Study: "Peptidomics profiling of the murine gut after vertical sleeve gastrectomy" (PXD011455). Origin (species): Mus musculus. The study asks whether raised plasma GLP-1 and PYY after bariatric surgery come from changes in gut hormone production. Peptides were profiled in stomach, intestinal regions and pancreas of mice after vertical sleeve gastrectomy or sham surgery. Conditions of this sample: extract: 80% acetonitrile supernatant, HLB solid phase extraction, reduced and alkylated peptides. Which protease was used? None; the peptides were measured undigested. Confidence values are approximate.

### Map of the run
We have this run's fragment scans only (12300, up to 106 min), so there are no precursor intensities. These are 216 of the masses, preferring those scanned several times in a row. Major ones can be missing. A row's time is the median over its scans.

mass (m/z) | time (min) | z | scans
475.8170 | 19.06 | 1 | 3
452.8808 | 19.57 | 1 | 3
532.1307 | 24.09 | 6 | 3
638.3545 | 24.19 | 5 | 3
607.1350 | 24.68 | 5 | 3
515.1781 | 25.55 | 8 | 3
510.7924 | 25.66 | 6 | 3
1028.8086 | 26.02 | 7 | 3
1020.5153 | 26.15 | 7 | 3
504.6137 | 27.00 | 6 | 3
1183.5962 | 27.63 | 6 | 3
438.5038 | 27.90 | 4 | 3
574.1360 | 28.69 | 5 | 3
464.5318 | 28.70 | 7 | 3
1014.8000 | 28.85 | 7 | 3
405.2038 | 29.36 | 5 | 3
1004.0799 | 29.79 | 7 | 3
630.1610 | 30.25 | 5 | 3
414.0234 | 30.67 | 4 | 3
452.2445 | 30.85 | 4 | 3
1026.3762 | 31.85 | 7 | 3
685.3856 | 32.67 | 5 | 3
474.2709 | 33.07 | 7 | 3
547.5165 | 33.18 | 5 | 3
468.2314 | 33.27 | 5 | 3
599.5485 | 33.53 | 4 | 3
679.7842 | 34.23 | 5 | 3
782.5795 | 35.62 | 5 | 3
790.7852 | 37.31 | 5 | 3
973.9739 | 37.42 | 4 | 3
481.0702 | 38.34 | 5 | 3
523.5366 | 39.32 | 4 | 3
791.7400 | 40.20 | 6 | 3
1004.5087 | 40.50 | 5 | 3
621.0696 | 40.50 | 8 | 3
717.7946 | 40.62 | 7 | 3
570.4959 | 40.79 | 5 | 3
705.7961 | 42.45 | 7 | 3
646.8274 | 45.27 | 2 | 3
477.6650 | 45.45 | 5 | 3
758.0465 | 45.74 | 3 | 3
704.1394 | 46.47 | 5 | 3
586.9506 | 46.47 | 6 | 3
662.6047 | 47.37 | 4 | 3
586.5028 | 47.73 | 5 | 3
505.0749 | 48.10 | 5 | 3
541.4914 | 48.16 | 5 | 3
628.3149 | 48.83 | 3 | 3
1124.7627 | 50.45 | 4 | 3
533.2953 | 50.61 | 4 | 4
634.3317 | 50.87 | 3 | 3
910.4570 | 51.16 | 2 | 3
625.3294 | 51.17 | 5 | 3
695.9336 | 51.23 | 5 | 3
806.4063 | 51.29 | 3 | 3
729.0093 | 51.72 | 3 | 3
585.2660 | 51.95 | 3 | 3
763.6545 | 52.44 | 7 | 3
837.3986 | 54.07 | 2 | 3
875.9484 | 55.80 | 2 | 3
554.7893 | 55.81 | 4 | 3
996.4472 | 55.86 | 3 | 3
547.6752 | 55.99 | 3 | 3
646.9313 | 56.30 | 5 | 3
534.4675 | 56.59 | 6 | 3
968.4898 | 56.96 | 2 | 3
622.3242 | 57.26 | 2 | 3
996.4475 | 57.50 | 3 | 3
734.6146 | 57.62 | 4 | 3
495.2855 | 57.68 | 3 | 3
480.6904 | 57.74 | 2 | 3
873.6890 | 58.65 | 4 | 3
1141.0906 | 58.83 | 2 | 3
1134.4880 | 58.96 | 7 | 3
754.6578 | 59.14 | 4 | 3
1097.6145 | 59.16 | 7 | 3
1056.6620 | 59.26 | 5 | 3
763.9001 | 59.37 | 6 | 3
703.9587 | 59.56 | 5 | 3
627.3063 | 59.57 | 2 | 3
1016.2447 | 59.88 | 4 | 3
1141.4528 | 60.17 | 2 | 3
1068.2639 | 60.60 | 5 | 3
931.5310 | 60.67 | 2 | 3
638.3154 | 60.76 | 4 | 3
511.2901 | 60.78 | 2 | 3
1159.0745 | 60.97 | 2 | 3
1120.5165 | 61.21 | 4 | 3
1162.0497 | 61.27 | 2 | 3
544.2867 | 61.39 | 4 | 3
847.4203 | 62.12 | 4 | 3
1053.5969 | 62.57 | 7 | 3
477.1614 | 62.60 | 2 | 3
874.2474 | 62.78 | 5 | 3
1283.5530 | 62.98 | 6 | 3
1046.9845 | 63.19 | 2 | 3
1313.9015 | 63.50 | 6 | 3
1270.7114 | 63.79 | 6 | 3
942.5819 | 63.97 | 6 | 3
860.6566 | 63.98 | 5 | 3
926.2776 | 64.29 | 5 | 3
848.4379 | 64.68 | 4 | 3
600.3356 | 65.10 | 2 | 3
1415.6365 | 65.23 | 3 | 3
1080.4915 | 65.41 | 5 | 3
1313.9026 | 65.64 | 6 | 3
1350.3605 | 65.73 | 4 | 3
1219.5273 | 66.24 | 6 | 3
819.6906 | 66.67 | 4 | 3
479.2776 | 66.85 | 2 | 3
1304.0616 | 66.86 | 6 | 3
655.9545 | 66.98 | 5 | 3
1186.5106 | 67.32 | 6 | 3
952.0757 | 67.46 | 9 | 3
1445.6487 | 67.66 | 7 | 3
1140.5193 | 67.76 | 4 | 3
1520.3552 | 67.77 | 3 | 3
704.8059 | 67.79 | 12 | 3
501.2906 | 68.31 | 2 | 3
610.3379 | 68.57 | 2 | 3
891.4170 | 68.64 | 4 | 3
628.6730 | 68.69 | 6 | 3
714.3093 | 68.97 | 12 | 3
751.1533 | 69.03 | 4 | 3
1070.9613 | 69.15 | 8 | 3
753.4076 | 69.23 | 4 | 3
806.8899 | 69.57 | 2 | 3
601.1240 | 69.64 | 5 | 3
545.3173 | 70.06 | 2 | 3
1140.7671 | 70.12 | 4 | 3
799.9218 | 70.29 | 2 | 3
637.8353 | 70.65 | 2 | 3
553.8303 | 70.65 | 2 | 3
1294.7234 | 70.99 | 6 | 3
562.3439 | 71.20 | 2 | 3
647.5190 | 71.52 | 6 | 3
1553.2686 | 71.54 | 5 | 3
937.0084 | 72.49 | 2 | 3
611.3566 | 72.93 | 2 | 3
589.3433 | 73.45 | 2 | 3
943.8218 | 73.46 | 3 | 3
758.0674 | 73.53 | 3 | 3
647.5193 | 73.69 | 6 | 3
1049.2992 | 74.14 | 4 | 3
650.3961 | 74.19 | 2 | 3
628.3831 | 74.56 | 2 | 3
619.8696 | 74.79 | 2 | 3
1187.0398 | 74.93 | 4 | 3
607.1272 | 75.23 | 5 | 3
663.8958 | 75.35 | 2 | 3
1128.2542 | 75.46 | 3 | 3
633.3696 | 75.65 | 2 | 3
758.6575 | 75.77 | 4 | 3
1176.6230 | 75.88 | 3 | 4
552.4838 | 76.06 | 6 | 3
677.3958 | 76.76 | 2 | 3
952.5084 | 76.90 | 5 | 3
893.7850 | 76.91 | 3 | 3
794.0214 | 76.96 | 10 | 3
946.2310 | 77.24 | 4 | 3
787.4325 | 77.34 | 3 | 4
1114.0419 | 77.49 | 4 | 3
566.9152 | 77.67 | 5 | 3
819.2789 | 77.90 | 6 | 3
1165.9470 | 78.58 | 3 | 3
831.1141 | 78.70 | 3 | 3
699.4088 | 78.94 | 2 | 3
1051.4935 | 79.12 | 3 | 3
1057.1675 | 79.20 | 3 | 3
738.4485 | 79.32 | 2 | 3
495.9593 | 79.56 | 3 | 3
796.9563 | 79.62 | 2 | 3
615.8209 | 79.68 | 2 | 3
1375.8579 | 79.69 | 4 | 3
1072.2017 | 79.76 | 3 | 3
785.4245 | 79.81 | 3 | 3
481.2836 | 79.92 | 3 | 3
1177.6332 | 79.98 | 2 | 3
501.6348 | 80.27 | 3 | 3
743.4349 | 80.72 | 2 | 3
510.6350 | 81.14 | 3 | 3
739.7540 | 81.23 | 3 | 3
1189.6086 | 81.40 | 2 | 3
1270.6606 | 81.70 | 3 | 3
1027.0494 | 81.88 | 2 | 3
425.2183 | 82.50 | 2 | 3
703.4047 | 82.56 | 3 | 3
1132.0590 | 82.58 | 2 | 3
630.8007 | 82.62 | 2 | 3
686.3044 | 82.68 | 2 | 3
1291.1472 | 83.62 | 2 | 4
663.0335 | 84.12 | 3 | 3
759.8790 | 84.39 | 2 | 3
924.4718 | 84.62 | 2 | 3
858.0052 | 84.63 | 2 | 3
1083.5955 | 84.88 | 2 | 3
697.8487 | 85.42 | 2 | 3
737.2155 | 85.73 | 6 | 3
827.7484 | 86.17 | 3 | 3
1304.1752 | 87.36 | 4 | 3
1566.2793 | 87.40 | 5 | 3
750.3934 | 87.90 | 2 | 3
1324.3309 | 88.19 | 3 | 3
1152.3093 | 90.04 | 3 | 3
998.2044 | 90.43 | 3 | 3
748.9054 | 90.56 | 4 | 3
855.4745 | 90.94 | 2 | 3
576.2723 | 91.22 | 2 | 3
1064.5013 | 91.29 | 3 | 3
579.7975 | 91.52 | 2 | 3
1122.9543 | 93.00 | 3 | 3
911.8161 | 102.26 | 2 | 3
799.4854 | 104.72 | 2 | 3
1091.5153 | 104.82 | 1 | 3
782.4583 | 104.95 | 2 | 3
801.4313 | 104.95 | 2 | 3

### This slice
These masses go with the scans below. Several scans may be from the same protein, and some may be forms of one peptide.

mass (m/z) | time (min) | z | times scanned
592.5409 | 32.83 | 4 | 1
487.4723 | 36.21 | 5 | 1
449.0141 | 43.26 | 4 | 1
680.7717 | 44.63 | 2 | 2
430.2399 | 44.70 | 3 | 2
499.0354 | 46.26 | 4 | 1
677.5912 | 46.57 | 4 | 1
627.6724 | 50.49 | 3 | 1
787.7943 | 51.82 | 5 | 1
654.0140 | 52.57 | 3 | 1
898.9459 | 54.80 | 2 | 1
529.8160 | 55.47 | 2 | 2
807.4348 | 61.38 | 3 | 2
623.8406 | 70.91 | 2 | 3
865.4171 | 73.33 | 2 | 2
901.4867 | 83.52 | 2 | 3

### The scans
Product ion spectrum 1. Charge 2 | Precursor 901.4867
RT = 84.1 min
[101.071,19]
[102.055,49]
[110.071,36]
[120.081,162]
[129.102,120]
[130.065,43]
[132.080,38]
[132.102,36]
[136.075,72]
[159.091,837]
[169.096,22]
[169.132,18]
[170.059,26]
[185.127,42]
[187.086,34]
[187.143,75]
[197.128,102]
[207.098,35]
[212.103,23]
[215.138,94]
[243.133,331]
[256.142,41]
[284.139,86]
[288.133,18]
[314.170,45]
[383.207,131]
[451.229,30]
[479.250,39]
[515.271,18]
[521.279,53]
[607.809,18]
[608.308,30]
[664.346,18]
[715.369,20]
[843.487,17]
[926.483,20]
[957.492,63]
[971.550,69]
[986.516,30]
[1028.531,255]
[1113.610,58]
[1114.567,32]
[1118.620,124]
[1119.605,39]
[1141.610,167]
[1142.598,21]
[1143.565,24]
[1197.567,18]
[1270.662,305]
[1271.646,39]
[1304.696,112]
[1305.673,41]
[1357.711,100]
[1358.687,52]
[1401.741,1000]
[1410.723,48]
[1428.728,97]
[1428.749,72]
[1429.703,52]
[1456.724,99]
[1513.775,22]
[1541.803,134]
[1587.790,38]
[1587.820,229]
Candidate sequences:
1. LTWPWFQRLEALEL 0.99
Protein: Glutathione S-transferase omega-1 (Gsto1, O09131)
Annotated peaks: y1 at 132.102; y7 at 843.487; y8 at 971.550; y9 at 1118.620; y10 at 1304.696; y11 at 1401.741; y12 at 1587.820; b2 at 215.138; b10 at 1357.711; b11 at 1428.749; b12 at 1541.803; y2-H2O at 243.133; b2-H2O at 197.128; b3-H2O at 383.207; b11-H2O at 1410.723; a2 at 187.143; int(AL) at 185.127; int(WP-CO) at 256.142; int(WP) at 284.139; int(TW) at 288.133; int(LEA) at 314.170; int(PWFQR) at 715.369; Imm-Q at 101.071; Imm-E at 102.055; Imm-F at 120.081; Imm-W at 159.091

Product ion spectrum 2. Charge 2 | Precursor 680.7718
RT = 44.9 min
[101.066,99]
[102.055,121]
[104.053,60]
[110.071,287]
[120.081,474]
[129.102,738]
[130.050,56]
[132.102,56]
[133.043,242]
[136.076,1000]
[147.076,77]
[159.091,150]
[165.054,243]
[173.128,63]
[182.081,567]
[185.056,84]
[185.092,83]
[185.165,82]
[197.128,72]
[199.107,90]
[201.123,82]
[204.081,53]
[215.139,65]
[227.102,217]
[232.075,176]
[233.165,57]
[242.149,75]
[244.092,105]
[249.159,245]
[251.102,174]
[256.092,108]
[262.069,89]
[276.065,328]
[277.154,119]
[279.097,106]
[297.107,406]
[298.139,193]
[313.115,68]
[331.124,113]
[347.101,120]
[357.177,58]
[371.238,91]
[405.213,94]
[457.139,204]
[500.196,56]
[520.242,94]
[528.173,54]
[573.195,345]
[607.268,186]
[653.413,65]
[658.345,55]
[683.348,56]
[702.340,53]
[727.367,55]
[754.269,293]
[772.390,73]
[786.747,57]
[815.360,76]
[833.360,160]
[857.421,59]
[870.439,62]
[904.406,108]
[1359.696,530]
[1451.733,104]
Candidate sequences:
1. YLQDSPEAC(cam)DY 0.99
Protein: Glutathione S-transferase omega-1 (Gsto1, O09131)
Annotated peaks: y1 at 182.081; y2 at 297.107; y3 at 457.139; y4 at 528.173; y6 at 754.269; b2 at 277.154; b3 at 405.213; b4 at 520.242; b5 at 607.268; b7 at 833.360; b8 at 904.406; y2-H2O at 279.097; b7-H2O at 815.360; a2 at 249.159; int(PEA) at 298.139; int(QDS-H2O) at 313.115; int(QDS) at 331.124; int(AC(cam)D) at 347.101; int(LQD) at 357.177; int(PEAC(cam)D) at 573.195; Imm-E at 102.055; Imm-C(cam) at 133.043; Imm-Y at 136.076

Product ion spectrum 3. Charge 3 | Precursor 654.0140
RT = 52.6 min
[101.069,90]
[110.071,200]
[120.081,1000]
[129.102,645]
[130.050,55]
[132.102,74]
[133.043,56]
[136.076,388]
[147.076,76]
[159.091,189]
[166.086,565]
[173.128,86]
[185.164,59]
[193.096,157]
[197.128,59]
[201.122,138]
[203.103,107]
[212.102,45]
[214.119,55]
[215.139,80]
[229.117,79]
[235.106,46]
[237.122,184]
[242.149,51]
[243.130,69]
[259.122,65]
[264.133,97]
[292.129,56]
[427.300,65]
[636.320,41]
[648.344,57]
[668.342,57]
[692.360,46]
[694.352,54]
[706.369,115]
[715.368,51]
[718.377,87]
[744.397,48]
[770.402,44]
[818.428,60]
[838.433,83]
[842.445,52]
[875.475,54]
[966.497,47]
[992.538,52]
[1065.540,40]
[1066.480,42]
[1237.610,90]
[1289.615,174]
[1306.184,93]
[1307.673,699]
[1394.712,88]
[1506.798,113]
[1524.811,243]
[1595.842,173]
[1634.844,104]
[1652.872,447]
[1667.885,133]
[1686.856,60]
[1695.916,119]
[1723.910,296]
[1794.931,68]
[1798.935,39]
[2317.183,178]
Candidate sequences:
1. AAFSKYLTARNTSLAGAAF 0.90
Protein: ATP-binding cassette sub-family D member 3 (Abcd3, P55096)
Annotated peaks: y1 at 166.086; y2 at 237.122; b6 at 668.342; b13^2+ at 706.369; b14 at 1524.811; b15 at 1595.842; b16 at 1652.872; b17 at 1723.910; b18 at 1794.931; b12-NH3 at 1307.673; b13-NH3 at 1394.712; b14-H2O at 1506.798; b16-H2O at 1634.844; b16-NH3^2+ at 818.428; a17 at 1695.916; prec-NH3^3+ at 648.344; int(SL-CO) at 173.128; int(LT-H2O) at 197.128; int(SL) at 201.122; int(LT) at 215.139; int(FS) at 235.106; int(LAG) at 242.149; Imm-F at 120.081; Imm-Y at 136.076

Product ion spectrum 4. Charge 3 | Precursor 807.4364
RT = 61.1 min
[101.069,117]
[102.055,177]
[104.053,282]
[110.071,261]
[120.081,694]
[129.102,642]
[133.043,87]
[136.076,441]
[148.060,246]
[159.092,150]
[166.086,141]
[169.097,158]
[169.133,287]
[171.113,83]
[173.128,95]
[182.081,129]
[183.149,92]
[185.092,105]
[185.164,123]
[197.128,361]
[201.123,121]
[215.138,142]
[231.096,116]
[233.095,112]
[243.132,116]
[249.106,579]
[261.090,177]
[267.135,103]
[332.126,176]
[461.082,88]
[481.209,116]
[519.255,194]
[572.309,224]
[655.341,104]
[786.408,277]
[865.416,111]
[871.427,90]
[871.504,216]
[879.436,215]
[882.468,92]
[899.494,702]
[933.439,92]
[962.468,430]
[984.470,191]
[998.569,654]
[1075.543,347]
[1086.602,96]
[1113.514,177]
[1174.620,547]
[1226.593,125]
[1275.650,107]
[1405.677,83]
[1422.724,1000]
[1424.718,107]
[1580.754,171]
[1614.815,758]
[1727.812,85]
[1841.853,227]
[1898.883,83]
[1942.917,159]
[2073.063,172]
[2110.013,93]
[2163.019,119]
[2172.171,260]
Candidate sequences:
1. FEKNPLGLVPVLENSQGHLVTE 0.90
Protein: Glutathione S-transferase omega-1 (Gsto1, O09131)
Annotated peaks: y1 at 148.060; y2 at 249.106; y6 at 655.341; y9 at 984.470; y10 at 1113.514; y11 at 1226.593; y13 at 1422.724; b4 at 519.255; b7 at 786.408; b8 at 899.494; b9 at 998.569; b20 at 2172.171; b20^2+ at 1086.602; y2-H2O at 231.096; y13-NH3 at 1405.677; b8-NH3 at 882.468; a8 at 871.504; Imm-E at 102.055; Imm-H at 110.071; Imm-F at 120.081

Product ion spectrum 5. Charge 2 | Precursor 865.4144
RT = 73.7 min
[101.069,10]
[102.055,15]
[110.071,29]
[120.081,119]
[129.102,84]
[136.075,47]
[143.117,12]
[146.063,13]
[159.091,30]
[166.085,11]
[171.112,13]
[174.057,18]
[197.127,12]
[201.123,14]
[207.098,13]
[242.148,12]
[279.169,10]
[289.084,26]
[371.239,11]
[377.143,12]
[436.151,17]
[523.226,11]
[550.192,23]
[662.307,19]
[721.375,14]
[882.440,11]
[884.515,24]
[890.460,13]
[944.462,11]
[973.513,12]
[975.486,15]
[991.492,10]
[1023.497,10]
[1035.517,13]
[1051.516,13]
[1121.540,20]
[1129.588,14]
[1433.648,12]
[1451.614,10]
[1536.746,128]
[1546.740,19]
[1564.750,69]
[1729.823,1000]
Candidate sequences:
1. (ac)-MDFNMKKLASDAGIF 0.99
Protein: Endophilin-B2 (Sh3glb2, Q8R3V5)
Annotated peaks: y1 at 166.085; y2 at 279.169; y13^2+ at 721.375; b1 at 174.057; b2 at 289.084; b3 at 436.151; b4 at 550.192; b9 at 1121.540; b11^2+ at 662.307; b14 at 1564.750; b13-H2O at 1433.648; b14-H2O at 1546.740; a1 at 146.063; a14 at 1536.746; prec at 1729.823; Imm-F at 120.081

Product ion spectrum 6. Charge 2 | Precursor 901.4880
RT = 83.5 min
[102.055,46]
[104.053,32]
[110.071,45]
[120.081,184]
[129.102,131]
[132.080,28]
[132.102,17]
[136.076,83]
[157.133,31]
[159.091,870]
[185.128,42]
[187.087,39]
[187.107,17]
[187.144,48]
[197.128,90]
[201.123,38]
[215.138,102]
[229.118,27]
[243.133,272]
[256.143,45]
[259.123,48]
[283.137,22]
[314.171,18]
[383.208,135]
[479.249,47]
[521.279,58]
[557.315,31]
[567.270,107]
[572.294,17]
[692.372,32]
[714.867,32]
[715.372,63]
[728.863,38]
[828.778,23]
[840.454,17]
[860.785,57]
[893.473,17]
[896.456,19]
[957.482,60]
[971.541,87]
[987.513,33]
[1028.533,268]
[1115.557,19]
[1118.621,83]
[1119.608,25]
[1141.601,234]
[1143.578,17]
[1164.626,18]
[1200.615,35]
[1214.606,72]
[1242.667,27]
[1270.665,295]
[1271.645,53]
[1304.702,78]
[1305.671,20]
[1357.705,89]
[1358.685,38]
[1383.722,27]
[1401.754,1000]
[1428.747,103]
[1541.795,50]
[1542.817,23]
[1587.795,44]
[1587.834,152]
Same precursor as scan 1. The peaks in common include scan 1's b2, b10, b11, y1, y9, y10, y11 and y12.
Candidate sequences:
1. LTWPWFQRLEALEL 0.99
Protein: Glutathione S-transferase omega-1 (Gsto1, O09131)
Annotated peaks: y1 at 132.102; y9 at 1118.621; y10 at 1304.702; y11 at 1401.754; y12 at 1587.834; b2 at 215.138; b10 at 1357.705; b11 at 1428.747; y2-H2O at 243.133; y11-H2O^2+ at 692.372; b2-H2O at 197.128; b3-H2O at 383.208; a2 at 187.144; int(AL-CO) at 157.133; int(AL) at 185.128; int(LEA) at 314.171; int(PWFQR) at 715.372; Imm-E at 102.055; Imm-F at 120.081; Imm-W at 159.091

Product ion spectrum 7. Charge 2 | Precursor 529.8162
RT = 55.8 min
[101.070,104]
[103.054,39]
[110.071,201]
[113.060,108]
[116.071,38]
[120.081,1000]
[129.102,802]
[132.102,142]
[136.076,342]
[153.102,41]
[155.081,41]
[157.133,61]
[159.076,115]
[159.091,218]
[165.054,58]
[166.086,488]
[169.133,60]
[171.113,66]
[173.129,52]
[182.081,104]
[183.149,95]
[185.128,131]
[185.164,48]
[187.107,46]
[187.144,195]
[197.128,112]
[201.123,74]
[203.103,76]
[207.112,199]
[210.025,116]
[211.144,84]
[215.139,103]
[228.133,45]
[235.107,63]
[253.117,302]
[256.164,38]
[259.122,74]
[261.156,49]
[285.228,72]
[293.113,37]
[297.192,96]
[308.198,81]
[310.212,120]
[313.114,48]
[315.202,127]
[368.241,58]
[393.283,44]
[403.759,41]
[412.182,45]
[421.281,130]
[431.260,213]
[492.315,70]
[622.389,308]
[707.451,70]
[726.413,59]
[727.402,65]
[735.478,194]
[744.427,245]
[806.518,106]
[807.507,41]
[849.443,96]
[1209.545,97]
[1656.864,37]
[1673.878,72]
Candidate sequences:
1. SKVPPLIASF 0.90
Protein: Glutathione S-transferase omega-1 (Gsto1, O09131)
Annotated peaks: y1 at 166.086; y2 at 253.117; y7 at 744.427; b3 at 315.202; b6 at 622.389; b7 at 735.478; b7^2+ at 368.241; b8 at 806.518; b8^2+ at 403.759; y2-H2O at 235.107; y7-H2O at 726.413; b3-H2O at 297.192; int(PPL) at 308.198; int(PPLI) at 421.281; int(PPLIA) at 492.315; Imm-F at 120.081

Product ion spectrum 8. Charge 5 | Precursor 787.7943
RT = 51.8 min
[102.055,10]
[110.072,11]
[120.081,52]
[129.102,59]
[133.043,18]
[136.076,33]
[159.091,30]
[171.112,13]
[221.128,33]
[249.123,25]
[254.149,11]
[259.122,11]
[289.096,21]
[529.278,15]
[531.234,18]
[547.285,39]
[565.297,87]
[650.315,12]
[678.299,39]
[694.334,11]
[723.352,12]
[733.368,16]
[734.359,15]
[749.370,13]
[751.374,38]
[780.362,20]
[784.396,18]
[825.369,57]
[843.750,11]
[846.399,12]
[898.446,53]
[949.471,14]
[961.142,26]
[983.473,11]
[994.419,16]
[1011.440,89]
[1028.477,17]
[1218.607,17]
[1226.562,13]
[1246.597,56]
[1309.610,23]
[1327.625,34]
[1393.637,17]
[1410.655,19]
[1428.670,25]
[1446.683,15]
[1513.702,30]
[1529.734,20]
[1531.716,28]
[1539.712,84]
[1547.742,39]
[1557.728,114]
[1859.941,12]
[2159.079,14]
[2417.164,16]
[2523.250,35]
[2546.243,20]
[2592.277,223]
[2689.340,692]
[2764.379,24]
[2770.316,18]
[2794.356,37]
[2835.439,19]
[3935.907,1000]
Candidate sequences: no confident match

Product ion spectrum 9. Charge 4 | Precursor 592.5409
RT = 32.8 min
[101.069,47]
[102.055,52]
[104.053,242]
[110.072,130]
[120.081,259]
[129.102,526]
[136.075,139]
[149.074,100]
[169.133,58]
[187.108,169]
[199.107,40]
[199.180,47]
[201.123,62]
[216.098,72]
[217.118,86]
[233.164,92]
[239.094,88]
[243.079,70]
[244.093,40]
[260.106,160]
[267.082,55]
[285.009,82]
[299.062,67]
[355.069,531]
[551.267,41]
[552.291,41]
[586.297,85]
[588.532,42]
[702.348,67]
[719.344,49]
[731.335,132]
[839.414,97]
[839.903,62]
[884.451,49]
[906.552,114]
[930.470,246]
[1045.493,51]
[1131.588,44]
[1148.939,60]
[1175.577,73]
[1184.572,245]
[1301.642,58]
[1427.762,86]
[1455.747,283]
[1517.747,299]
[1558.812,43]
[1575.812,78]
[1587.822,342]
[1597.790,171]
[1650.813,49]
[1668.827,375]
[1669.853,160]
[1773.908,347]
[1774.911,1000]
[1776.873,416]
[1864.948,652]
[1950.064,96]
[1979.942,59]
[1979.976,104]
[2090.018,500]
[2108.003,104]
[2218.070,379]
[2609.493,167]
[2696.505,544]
Candidate sequences:
1. MQQDPVASSHKIDAKTYREY 0.90
Protein: Glutathione S-transferase omega-1 (Gsto1, O09131)
Annotated peaks: y5 at 731.335; y7 at 930.470; y8 at 1045.493; y13 at 1597.790; y14 at 1668.827; y15^2+ at 884.451; y16 at 1864.948; y17 at 1979.976; b2 at 260.106; b13^2+ at 719.344; y14-H2O at 1650.813; y18-H2O at 2090.018; y19-H2O at 2218.070; b2-NH3 at 243.079; Imm-E at 102.055; Imm-M at 104.053; Imm-H at 110.072; Imm-Y at 136.075

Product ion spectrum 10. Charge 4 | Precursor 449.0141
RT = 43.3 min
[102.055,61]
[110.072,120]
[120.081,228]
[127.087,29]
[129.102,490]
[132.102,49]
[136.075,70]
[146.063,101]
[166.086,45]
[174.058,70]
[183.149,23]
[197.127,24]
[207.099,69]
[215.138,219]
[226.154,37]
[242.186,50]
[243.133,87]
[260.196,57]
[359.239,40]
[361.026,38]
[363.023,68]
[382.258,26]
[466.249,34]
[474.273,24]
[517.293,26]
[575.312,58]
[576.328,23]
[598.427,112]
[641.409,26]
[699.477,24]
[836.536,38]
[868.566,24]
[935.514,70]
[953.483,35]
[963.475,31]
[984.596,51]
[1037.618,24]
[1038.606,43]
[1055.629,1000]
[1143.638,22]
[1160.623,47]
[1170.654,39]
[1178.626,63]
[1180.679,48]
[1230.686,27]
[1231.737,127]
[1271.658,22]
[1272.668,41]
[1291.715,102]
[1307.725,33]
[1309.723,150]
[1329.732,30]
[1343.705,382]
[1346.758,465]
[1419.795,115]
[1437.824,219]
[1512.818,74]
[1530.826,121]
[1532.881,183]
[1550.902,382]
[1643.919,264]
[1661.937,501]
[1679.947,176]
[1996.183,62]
Candidate sequences:
1. LELKEC(cam)LAHTPKLKL 0.99
Protein: Glutathione S-transferase omega-1 (Gsto1, O09131)
Annotated peaks: y1 at 132.102; y2 at 260.196; y5 at 598.427; y6 at 699.477; y7 at 836.536; y10 at 1180.679; y11 at 1309.723; y12 at 1437.824; y13 at 1550.902; y14 at 1679.947; b2 at 243.133; b14 at 1661.937; y2-H2O at 242.186; y11-H2O at 1291.715; y12-H2O at 1419.795; y13-H2O at 1532.881; b14-H2O at 1643.919; a2 at 215.138; Imm-E at 102.055; Imm-H at 110.072

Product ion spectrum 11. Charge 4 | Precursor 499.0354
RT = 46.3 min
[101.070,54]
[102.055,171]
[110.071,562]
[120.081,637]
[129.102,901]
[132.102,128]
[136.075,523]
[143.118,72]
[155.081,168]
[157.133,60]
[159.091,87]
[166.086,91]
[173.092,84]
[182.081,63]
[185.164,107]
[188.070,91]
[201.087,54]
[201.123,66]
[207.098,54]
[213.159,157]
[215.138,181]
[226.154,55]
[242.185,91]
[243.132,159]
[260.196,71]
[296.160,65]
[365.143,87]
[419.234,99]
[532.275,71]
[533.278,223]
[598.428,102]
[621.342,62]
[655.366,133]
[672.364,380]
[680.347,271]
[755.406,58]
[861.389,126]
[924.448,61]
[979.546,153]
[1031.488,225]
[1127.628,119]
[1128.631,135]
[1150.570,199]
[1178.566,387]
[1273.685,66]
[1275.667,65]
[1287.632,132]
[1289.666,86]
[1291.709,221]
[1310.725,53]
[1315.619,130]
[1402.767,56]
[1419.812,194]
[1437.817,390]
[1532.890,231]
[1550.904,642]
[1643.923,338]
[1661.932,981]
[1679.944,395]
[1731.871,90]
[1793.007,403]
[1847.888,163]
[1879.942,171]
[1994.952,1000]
Relative to scan 10, this peptide measures about 200.09 Da heavier. The peaks in common include that scan's y1, y2, y5, y12, y13 and y14.
Candidate sequences:
1. EALELKEC(cam)LAHTPKLKL 0.99
Protein: Glutathione S-transferase omega-1 (Gsto1, O09131)
Annotated peaks: y1 at 132.102; y2 at 260.196; y5 at 598.428; y11^2+ at 655.366; y12 at 1437.817; y13 at 1550.904; y14 at 1679.944; b2 at 201.087; b16^3+ at 621.342; y2-H2O at 242.185; y11-H2O at 1291.709; y12-H2O at 1419.812; y13-H2O at 1532.890; y14-H2O at 1661.932; b3-H2O at 296.160; a1 at 102.055; a2 at 173.092; Imm-H at 110.071

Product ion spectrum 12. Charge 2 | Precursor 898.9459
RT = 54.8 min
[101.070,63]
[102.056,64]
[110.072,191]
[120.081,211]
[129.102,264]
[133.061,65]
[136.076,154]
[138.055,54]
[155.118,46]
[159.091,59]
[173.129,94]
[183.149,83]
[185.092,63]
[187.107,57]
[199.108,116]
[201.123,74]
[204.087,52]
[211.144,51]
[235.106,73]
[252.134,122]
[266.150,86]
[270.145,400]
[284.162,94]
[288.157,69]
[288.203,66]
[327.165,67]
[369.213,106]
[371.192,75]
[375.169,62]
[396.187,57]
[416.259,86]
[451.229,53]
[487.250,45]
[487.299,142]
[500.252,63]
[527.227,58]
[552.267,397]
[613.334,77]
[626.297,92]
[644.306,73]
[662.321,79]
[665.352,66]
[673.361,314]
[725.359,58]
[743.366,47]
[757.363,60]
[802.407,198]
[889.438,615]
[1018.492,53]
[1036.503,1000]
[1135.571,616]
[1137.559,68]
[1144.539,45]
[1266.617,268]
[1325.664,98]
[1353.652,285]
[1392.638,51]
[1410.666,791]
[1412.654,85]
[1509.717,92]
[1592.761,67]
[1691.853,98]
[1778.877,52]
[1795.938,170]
Candidate sequences:
1. VSTVGSMVFSEGEAQRL 0.99
Protein: Ribosome-binding protein 1 (Rrbp1, Q99PL5)
Annotated peaks: y2 at 288.203; y3 at 416.259; y4 at 487.299; y6 at 673.361; y7 at 802.407; y8 at 889.438; y9 at 1036.503; y10 at 1135.571; y11 at 1266.617; y12 at 1353.652; y13 at 1410.666; b2 at 187.107; b3 at 288.157; b7 at 662.321; y9-H2O at 1018.492; y13-H2O at 1392.638; y15-H2O at 1592.761; b3-H2O at 270.145; b4-H2O at 369.213; b7-H2O at 644.306; b8-H2O at 743.366; int(TV-CO) at 173.129; int(TV) at 201.123; int(FS) at 235.106; int(VGSM) at 375.169; Imm-Q at 101.070; Imm-E at 102.056; Imm-F at 120.081

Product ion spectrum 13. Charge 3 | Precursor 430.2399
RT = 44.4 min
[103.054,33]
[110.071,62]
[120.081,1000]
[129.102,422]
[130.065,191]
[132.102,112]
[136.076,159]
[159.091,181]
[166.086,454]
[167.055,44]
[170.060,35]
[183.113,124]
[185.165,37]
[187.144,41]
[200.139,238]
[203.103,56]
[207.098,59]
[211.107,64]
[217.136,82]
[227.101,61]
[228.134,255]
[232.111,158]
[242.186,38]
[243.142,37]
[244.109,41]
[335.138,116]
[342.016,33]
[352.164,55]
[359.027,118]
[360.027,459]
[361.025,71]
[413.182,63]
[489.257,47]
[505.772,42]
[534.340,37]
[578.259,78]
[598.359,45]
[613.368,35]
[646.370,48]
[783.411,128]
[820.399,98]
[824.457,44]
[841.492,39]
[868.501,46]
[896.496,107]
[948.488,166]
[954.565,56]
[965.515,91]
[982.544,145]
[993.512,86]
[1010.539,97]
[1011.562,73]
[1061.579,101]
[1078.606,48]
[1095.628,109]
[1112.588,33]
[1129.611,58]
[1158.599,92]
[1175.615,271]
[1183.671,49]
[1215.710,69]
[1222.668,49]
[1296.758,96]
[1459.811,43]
Candidate sequences:
1. INLKNKPEWF 0.99
Protein: Glutathione S-transferase omega-1 (Gsto1, O09131)
Annotated peaks: y1 at 166.086; y2 at 352.164; y4 at 578.259; y6 at 820.399; y7 at 948.488; y8 at 1061.579; y9 at 1175.615; b2 at 228.134; y9-NH3 at 1158.599; b2-NH3 at 211.107; a2 at 200.139; int(PE) at 227.101; int(LK) at 242.186; int(KN) at 243.142; int(PEW) at 413.182; Imm-F at 120.081; Imm-W at 159.091

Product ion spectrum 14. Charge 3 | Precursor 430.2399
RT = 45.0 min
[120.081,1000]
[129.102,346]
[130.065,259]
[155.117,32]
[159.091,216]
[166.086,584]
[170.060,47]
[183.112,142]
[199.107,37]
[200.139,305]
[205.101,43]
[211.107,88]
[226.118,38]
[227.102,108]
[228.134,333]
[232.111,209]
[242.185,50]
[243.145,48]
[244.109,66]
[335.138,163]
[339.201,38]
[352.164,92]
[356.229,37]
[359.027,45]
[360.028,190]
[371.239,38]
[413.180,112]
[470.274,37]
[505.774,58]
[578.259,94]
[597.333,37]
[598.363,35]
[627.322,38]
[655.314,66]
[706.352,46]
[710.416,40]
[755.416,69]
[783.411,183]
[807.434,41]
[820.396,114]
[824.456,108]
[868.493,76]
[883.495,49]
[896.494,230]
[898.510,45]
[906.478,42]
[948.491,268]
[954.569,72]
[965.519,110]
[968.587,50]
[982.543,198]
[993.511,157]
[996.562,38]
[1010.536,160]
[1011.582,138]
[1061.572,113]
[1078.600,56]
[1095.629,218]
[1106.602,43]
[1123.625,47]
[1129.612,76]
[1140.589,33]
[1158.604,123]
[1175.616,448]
Same precursor as scan 13. The peaks in common include that scan's b2, y1, y2, y4, y6, y7, y8 and y9.
Candidate sequences:
1. INLKNKPEWF 0.99
Protein: Glutathione S-transferase omega-1 (Gsto1, O09131)
Annotated peaks: y1 at 166.086; y2 at 352.164; y4 at 578.259; y5 at 706.352; y6 at 820.396; y7 at 948.491; y8 at 1061.572; y9 at 1175.616; b2 at 228.134; b6^2+ at 356.229; b9 at 1123.625; b2-NH3 at 211.107; b9-NH3 at 1106.602; a2 at 200.139; a9 at 1095.629; int(PE-CO) at 199.107; int(PE) at 227.102; int(LK) at 242.185; int(KN) at 243.145; int(KNK) at 371.239; int(PEW) at 413.180; Imm-F at 120.081; Imm-W at 159.091

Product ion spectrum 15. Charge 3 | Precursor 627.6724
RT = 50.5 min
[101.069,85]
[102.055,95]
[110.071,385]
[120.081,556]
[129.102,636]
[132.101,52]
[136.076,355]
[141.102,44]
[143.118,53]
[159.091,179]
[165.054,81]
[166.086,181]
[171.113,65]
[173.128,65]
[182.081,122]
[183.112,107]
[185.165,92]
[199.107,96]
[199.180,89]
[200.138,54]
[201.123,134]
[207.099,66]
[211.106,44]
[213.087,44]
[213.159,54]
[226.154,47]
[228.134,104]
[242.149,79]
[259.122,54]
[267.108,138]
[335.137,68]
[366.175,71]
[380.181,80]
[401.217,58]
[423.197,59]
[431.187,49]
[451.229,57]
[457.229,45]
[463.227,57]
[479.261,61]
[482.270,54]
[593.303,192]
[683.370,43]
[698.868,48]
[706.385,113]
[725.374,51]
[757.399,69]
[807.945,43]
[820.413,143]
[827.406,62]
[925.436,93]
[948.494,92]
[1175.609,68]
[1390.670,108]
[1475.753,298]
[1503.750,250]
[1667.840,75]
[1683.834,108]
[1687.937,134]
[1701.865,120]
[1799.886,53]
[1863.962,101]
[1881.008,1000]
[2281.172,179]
Compared with scan 13, the neutral mass is about 592.30 Da heavier. The peaks in common include scan 13's y1, y7 and y9.
Candidate sequences:
1. HEVININLKNKPEWF 0.99
Protein: Glutathione S-transferase omega-1 (Gsto1, O09131)
Annotated peaks: y1 at 166.086; y7 at 948.494; y9 at 1175.609; y13^2+ at 807.945; b2 at 267.108; b3 at 366.175; b4 at 479.261; b5 at 593.303; b6 at 706.385; prec at 1881.008; Imm-E at 102.055; Imm-H at 110.071; Imm-F at 120.081; Imm-W at 159.091

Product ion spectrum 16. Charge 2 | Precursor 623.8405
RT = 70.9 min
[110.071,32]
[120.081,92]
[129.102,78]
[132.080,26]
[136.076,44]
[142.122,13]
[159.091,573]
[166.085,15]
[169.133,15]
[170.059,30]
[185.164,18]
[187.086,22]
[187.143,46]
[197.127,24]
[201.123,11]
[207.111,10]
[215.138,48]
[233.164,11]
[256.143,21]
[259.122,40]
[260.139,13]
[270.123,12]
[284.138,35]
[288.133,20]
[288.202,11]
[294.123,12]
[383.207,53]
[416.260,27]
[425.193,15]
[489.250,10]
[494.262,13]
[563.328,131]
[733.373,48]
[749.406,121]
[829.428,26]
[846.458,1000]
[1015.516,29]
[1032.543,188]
Against scan 1, this peptide measures about 555.29 Da lighter. Recurring here: scan 1's b2. Shifted by that mass: that scan's y7 to 288.202 (y2 here), y8 to 416.260 (y3 here), y9 to 563.328 (y4 here), y10 to 749.406 (y5 here), y11 to 846.458 (y6 here).
Candidate sequences:
1. LTWPWFQRL 0.98
Protein: Glutathione S-transferase omega-1 (Gsto1, O09131)
Annotated peaks: y2 at 288.202; y3 at 416.260; y4 at 563.328; y5 at 749.406; y6 at 846.458; y7 at 1032.543; b2 at 215.138; y6-NH3 at 829.428; y7-NH3 at 1015.516; b2-H2O at 197.127; b3-H2O at 383.207; a2 at 187.143; int(WP-CO) at 256.143; int(TW-CO) at 260.139; int(TW-H2O) at 270.123; int(WP) at 284.138; int(TW) at 288.133; Imm-F at 120.081; Imm-W at 159.091

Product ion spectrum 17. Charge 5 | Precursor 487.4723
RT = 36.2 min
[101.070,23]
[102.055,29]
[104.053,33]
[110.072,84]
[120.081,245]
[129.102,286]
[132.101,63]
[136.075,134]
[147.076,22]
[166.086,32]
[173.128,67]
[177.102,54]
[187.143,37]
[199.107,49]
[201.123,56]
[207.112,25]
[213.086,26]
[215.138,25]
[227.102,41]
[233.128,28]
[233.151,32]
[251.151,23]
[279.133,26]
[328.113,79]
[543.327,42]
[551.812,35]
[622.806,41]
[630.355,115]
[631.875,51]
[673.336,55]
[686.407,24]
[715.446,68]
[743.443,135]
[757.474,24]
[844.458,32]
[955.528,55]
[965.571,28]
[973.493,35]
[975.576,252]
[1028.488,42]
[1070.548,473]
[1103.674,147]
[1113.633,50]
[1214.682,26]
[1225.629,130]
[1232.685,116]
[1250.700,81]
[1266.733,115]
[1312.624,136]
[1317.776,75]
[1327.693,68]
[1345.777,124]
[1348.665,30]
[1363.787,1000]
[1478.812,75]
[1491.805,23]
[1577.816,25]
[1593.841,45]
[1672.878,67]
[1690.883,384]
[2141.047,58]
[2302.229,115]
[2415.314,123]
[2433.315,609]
Candidate sequences:
1. PEKKLFPDDPYKKARQKMTL 0.99
Protein: Glutathione S-transferase omega-1 (Gsto1, O09131)
Annotated peaks: y1 at 132.101; y2 at 233.151; y8 at 975.576; y9 at 1103.674; y10 at 1266.733; y11 at 1363.787; y12 at 1478.812; y13 at 1593.841; y14 at 1690.883; b2 at 227.102; b6 at 743.443; b8 at 955.528; b9 at 1070.548; b19 at 2302.229; y2-H2O at 215.138; y9-H2O^2+ at 543.327; y11-H2O at 1345.777; y14-H2O at 1672.878; a2 at 199.107; a6 at 715.446; prec at 2433.315; int(PD) at 213.086; int(PDD) at 328.113; Imm-Q at 101.070; Imm-E at 102.055; Imm-M at 104.053; Imm-F at 120.081; Imm-Y at 136.075

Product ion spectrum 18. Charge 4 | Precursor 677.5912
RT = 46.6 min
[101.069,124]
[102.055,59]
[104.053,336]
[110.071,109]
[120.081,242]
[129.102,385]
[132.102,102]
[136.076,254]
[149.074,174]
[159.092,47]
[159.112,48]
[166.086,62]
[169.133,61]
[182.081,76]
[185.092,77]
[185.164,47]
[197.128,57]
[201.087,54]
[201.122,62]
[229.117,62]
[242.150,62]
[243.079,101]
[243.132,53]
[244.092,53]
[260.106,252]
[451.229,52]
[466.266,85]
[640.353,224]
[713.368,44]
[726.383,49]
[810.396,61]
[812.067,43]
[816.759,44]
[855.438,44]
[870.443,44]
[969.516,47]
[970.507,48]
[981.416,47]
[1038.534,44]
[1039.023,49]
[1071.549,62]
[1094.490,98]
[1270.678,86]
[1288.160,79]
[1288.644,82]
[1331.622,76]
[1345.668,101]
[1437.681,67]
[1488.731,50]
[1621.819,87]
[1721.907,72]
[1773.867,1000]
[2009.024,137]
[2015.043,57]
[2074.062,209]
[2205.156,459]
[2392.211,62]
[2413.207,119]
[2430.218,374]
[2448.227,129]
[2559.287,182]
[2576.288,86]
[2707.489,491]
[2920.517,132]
Relative to scan 9, the neutral mass is about 340.20 Da heavier. Recurring here: scan 9's b2. Moved by the same mass: that scan's y5 to 1071.549 (y8 here), y7 to 1270.678 (y10 here), y14 to 2009.024 (y17 here), y16 to 2205.156 (y19 here).
Candidate sequences:
1. MQQDPVASSHKIDAKTYREYLNL 0.90
Protein: Glutathione S-transferase omega-1 (Gsto1, O09131)
Annotated peaks: y1 at 132.102; y7 at 970.507; y8 at 1071.549; y10 at 1270.678; y16^2+ at 969.516; y17 at 2009.024; y19 at 2205.156; y21 at 2448.227; y21^3+ at 816.759; b2 at 260.106; b13 at 1437.681; b22 at 2576.288; b22^2+ at 1288.644; y2-NH3 at 229.117; y21-H2O at 2430.218; y22-NH3 at 2559.287; b2-NH3 at 243.079; b15-NH3^2+ at 810.396; Imm-E at 102.055; Imm-M at 104.053; Imm-H at 110.071; Imm-Y at 136.076

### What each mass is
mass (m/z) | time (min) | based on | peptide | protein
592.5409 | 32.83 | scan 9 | MQQDPVASSHKIDAKTYREY | Gsto1
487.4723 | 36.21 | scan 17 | PEKKLFPDDPYKKARQKMTL | Gsto1
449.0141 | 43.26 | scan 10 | LELKEC(cam)LAHTPKLKL | Gsto1
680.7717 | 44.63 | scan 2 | YLQDSPEAC(cam)DY | Gsto1
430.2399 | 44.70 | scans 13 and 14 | INLKNKPEWF | Gsto1
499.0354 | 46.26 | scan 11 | EALELKEC(cam)LAHTPKLKL | Gsto1
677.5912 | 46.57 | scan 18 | MQQDPVASSHKIDAKTYREYLNL | Gsto1
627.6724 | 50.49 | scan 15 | HEVININLKNKPEWF | Gsto1
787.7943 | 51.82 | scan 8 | unknown | -
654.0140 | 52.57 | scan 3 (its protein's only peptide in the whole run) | AAFSKYLTARNTSLAGAAF | Abcd3 (rests on one peptide)
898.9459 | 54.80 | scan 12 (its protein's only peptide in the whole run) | VSTVGSMVFSEGEAQRL | Rrbp1 (rests on one peptide)
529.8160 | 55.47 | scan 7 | SKVPPLIASF | Gsto1
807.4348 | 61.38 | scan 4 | FEKNPLGLVPVLENSQGHLVTE | Gsto1
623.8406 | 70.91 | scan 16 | LTWPWFQRL | Gsto1
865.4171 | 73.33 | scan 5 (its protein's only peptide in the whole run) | (ac)-MDFNMKKLASDAGIF | Sh3glb2 (rests on one peptide)
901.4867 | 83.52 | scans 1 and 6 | LTWPWFQRLEALEL | Gsto1

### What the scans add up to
- Scans 1, 2, 4, 6, 7, 9, 10, 11, 13, 14, 15, 16, 17 and 18: 12 peptides of Glutathione S-transferase omega-1 (Gsto1, O09131). These scans cover residues 49-85, 98-117, 121-130, 175-200 and 205-238 of its 240 residues.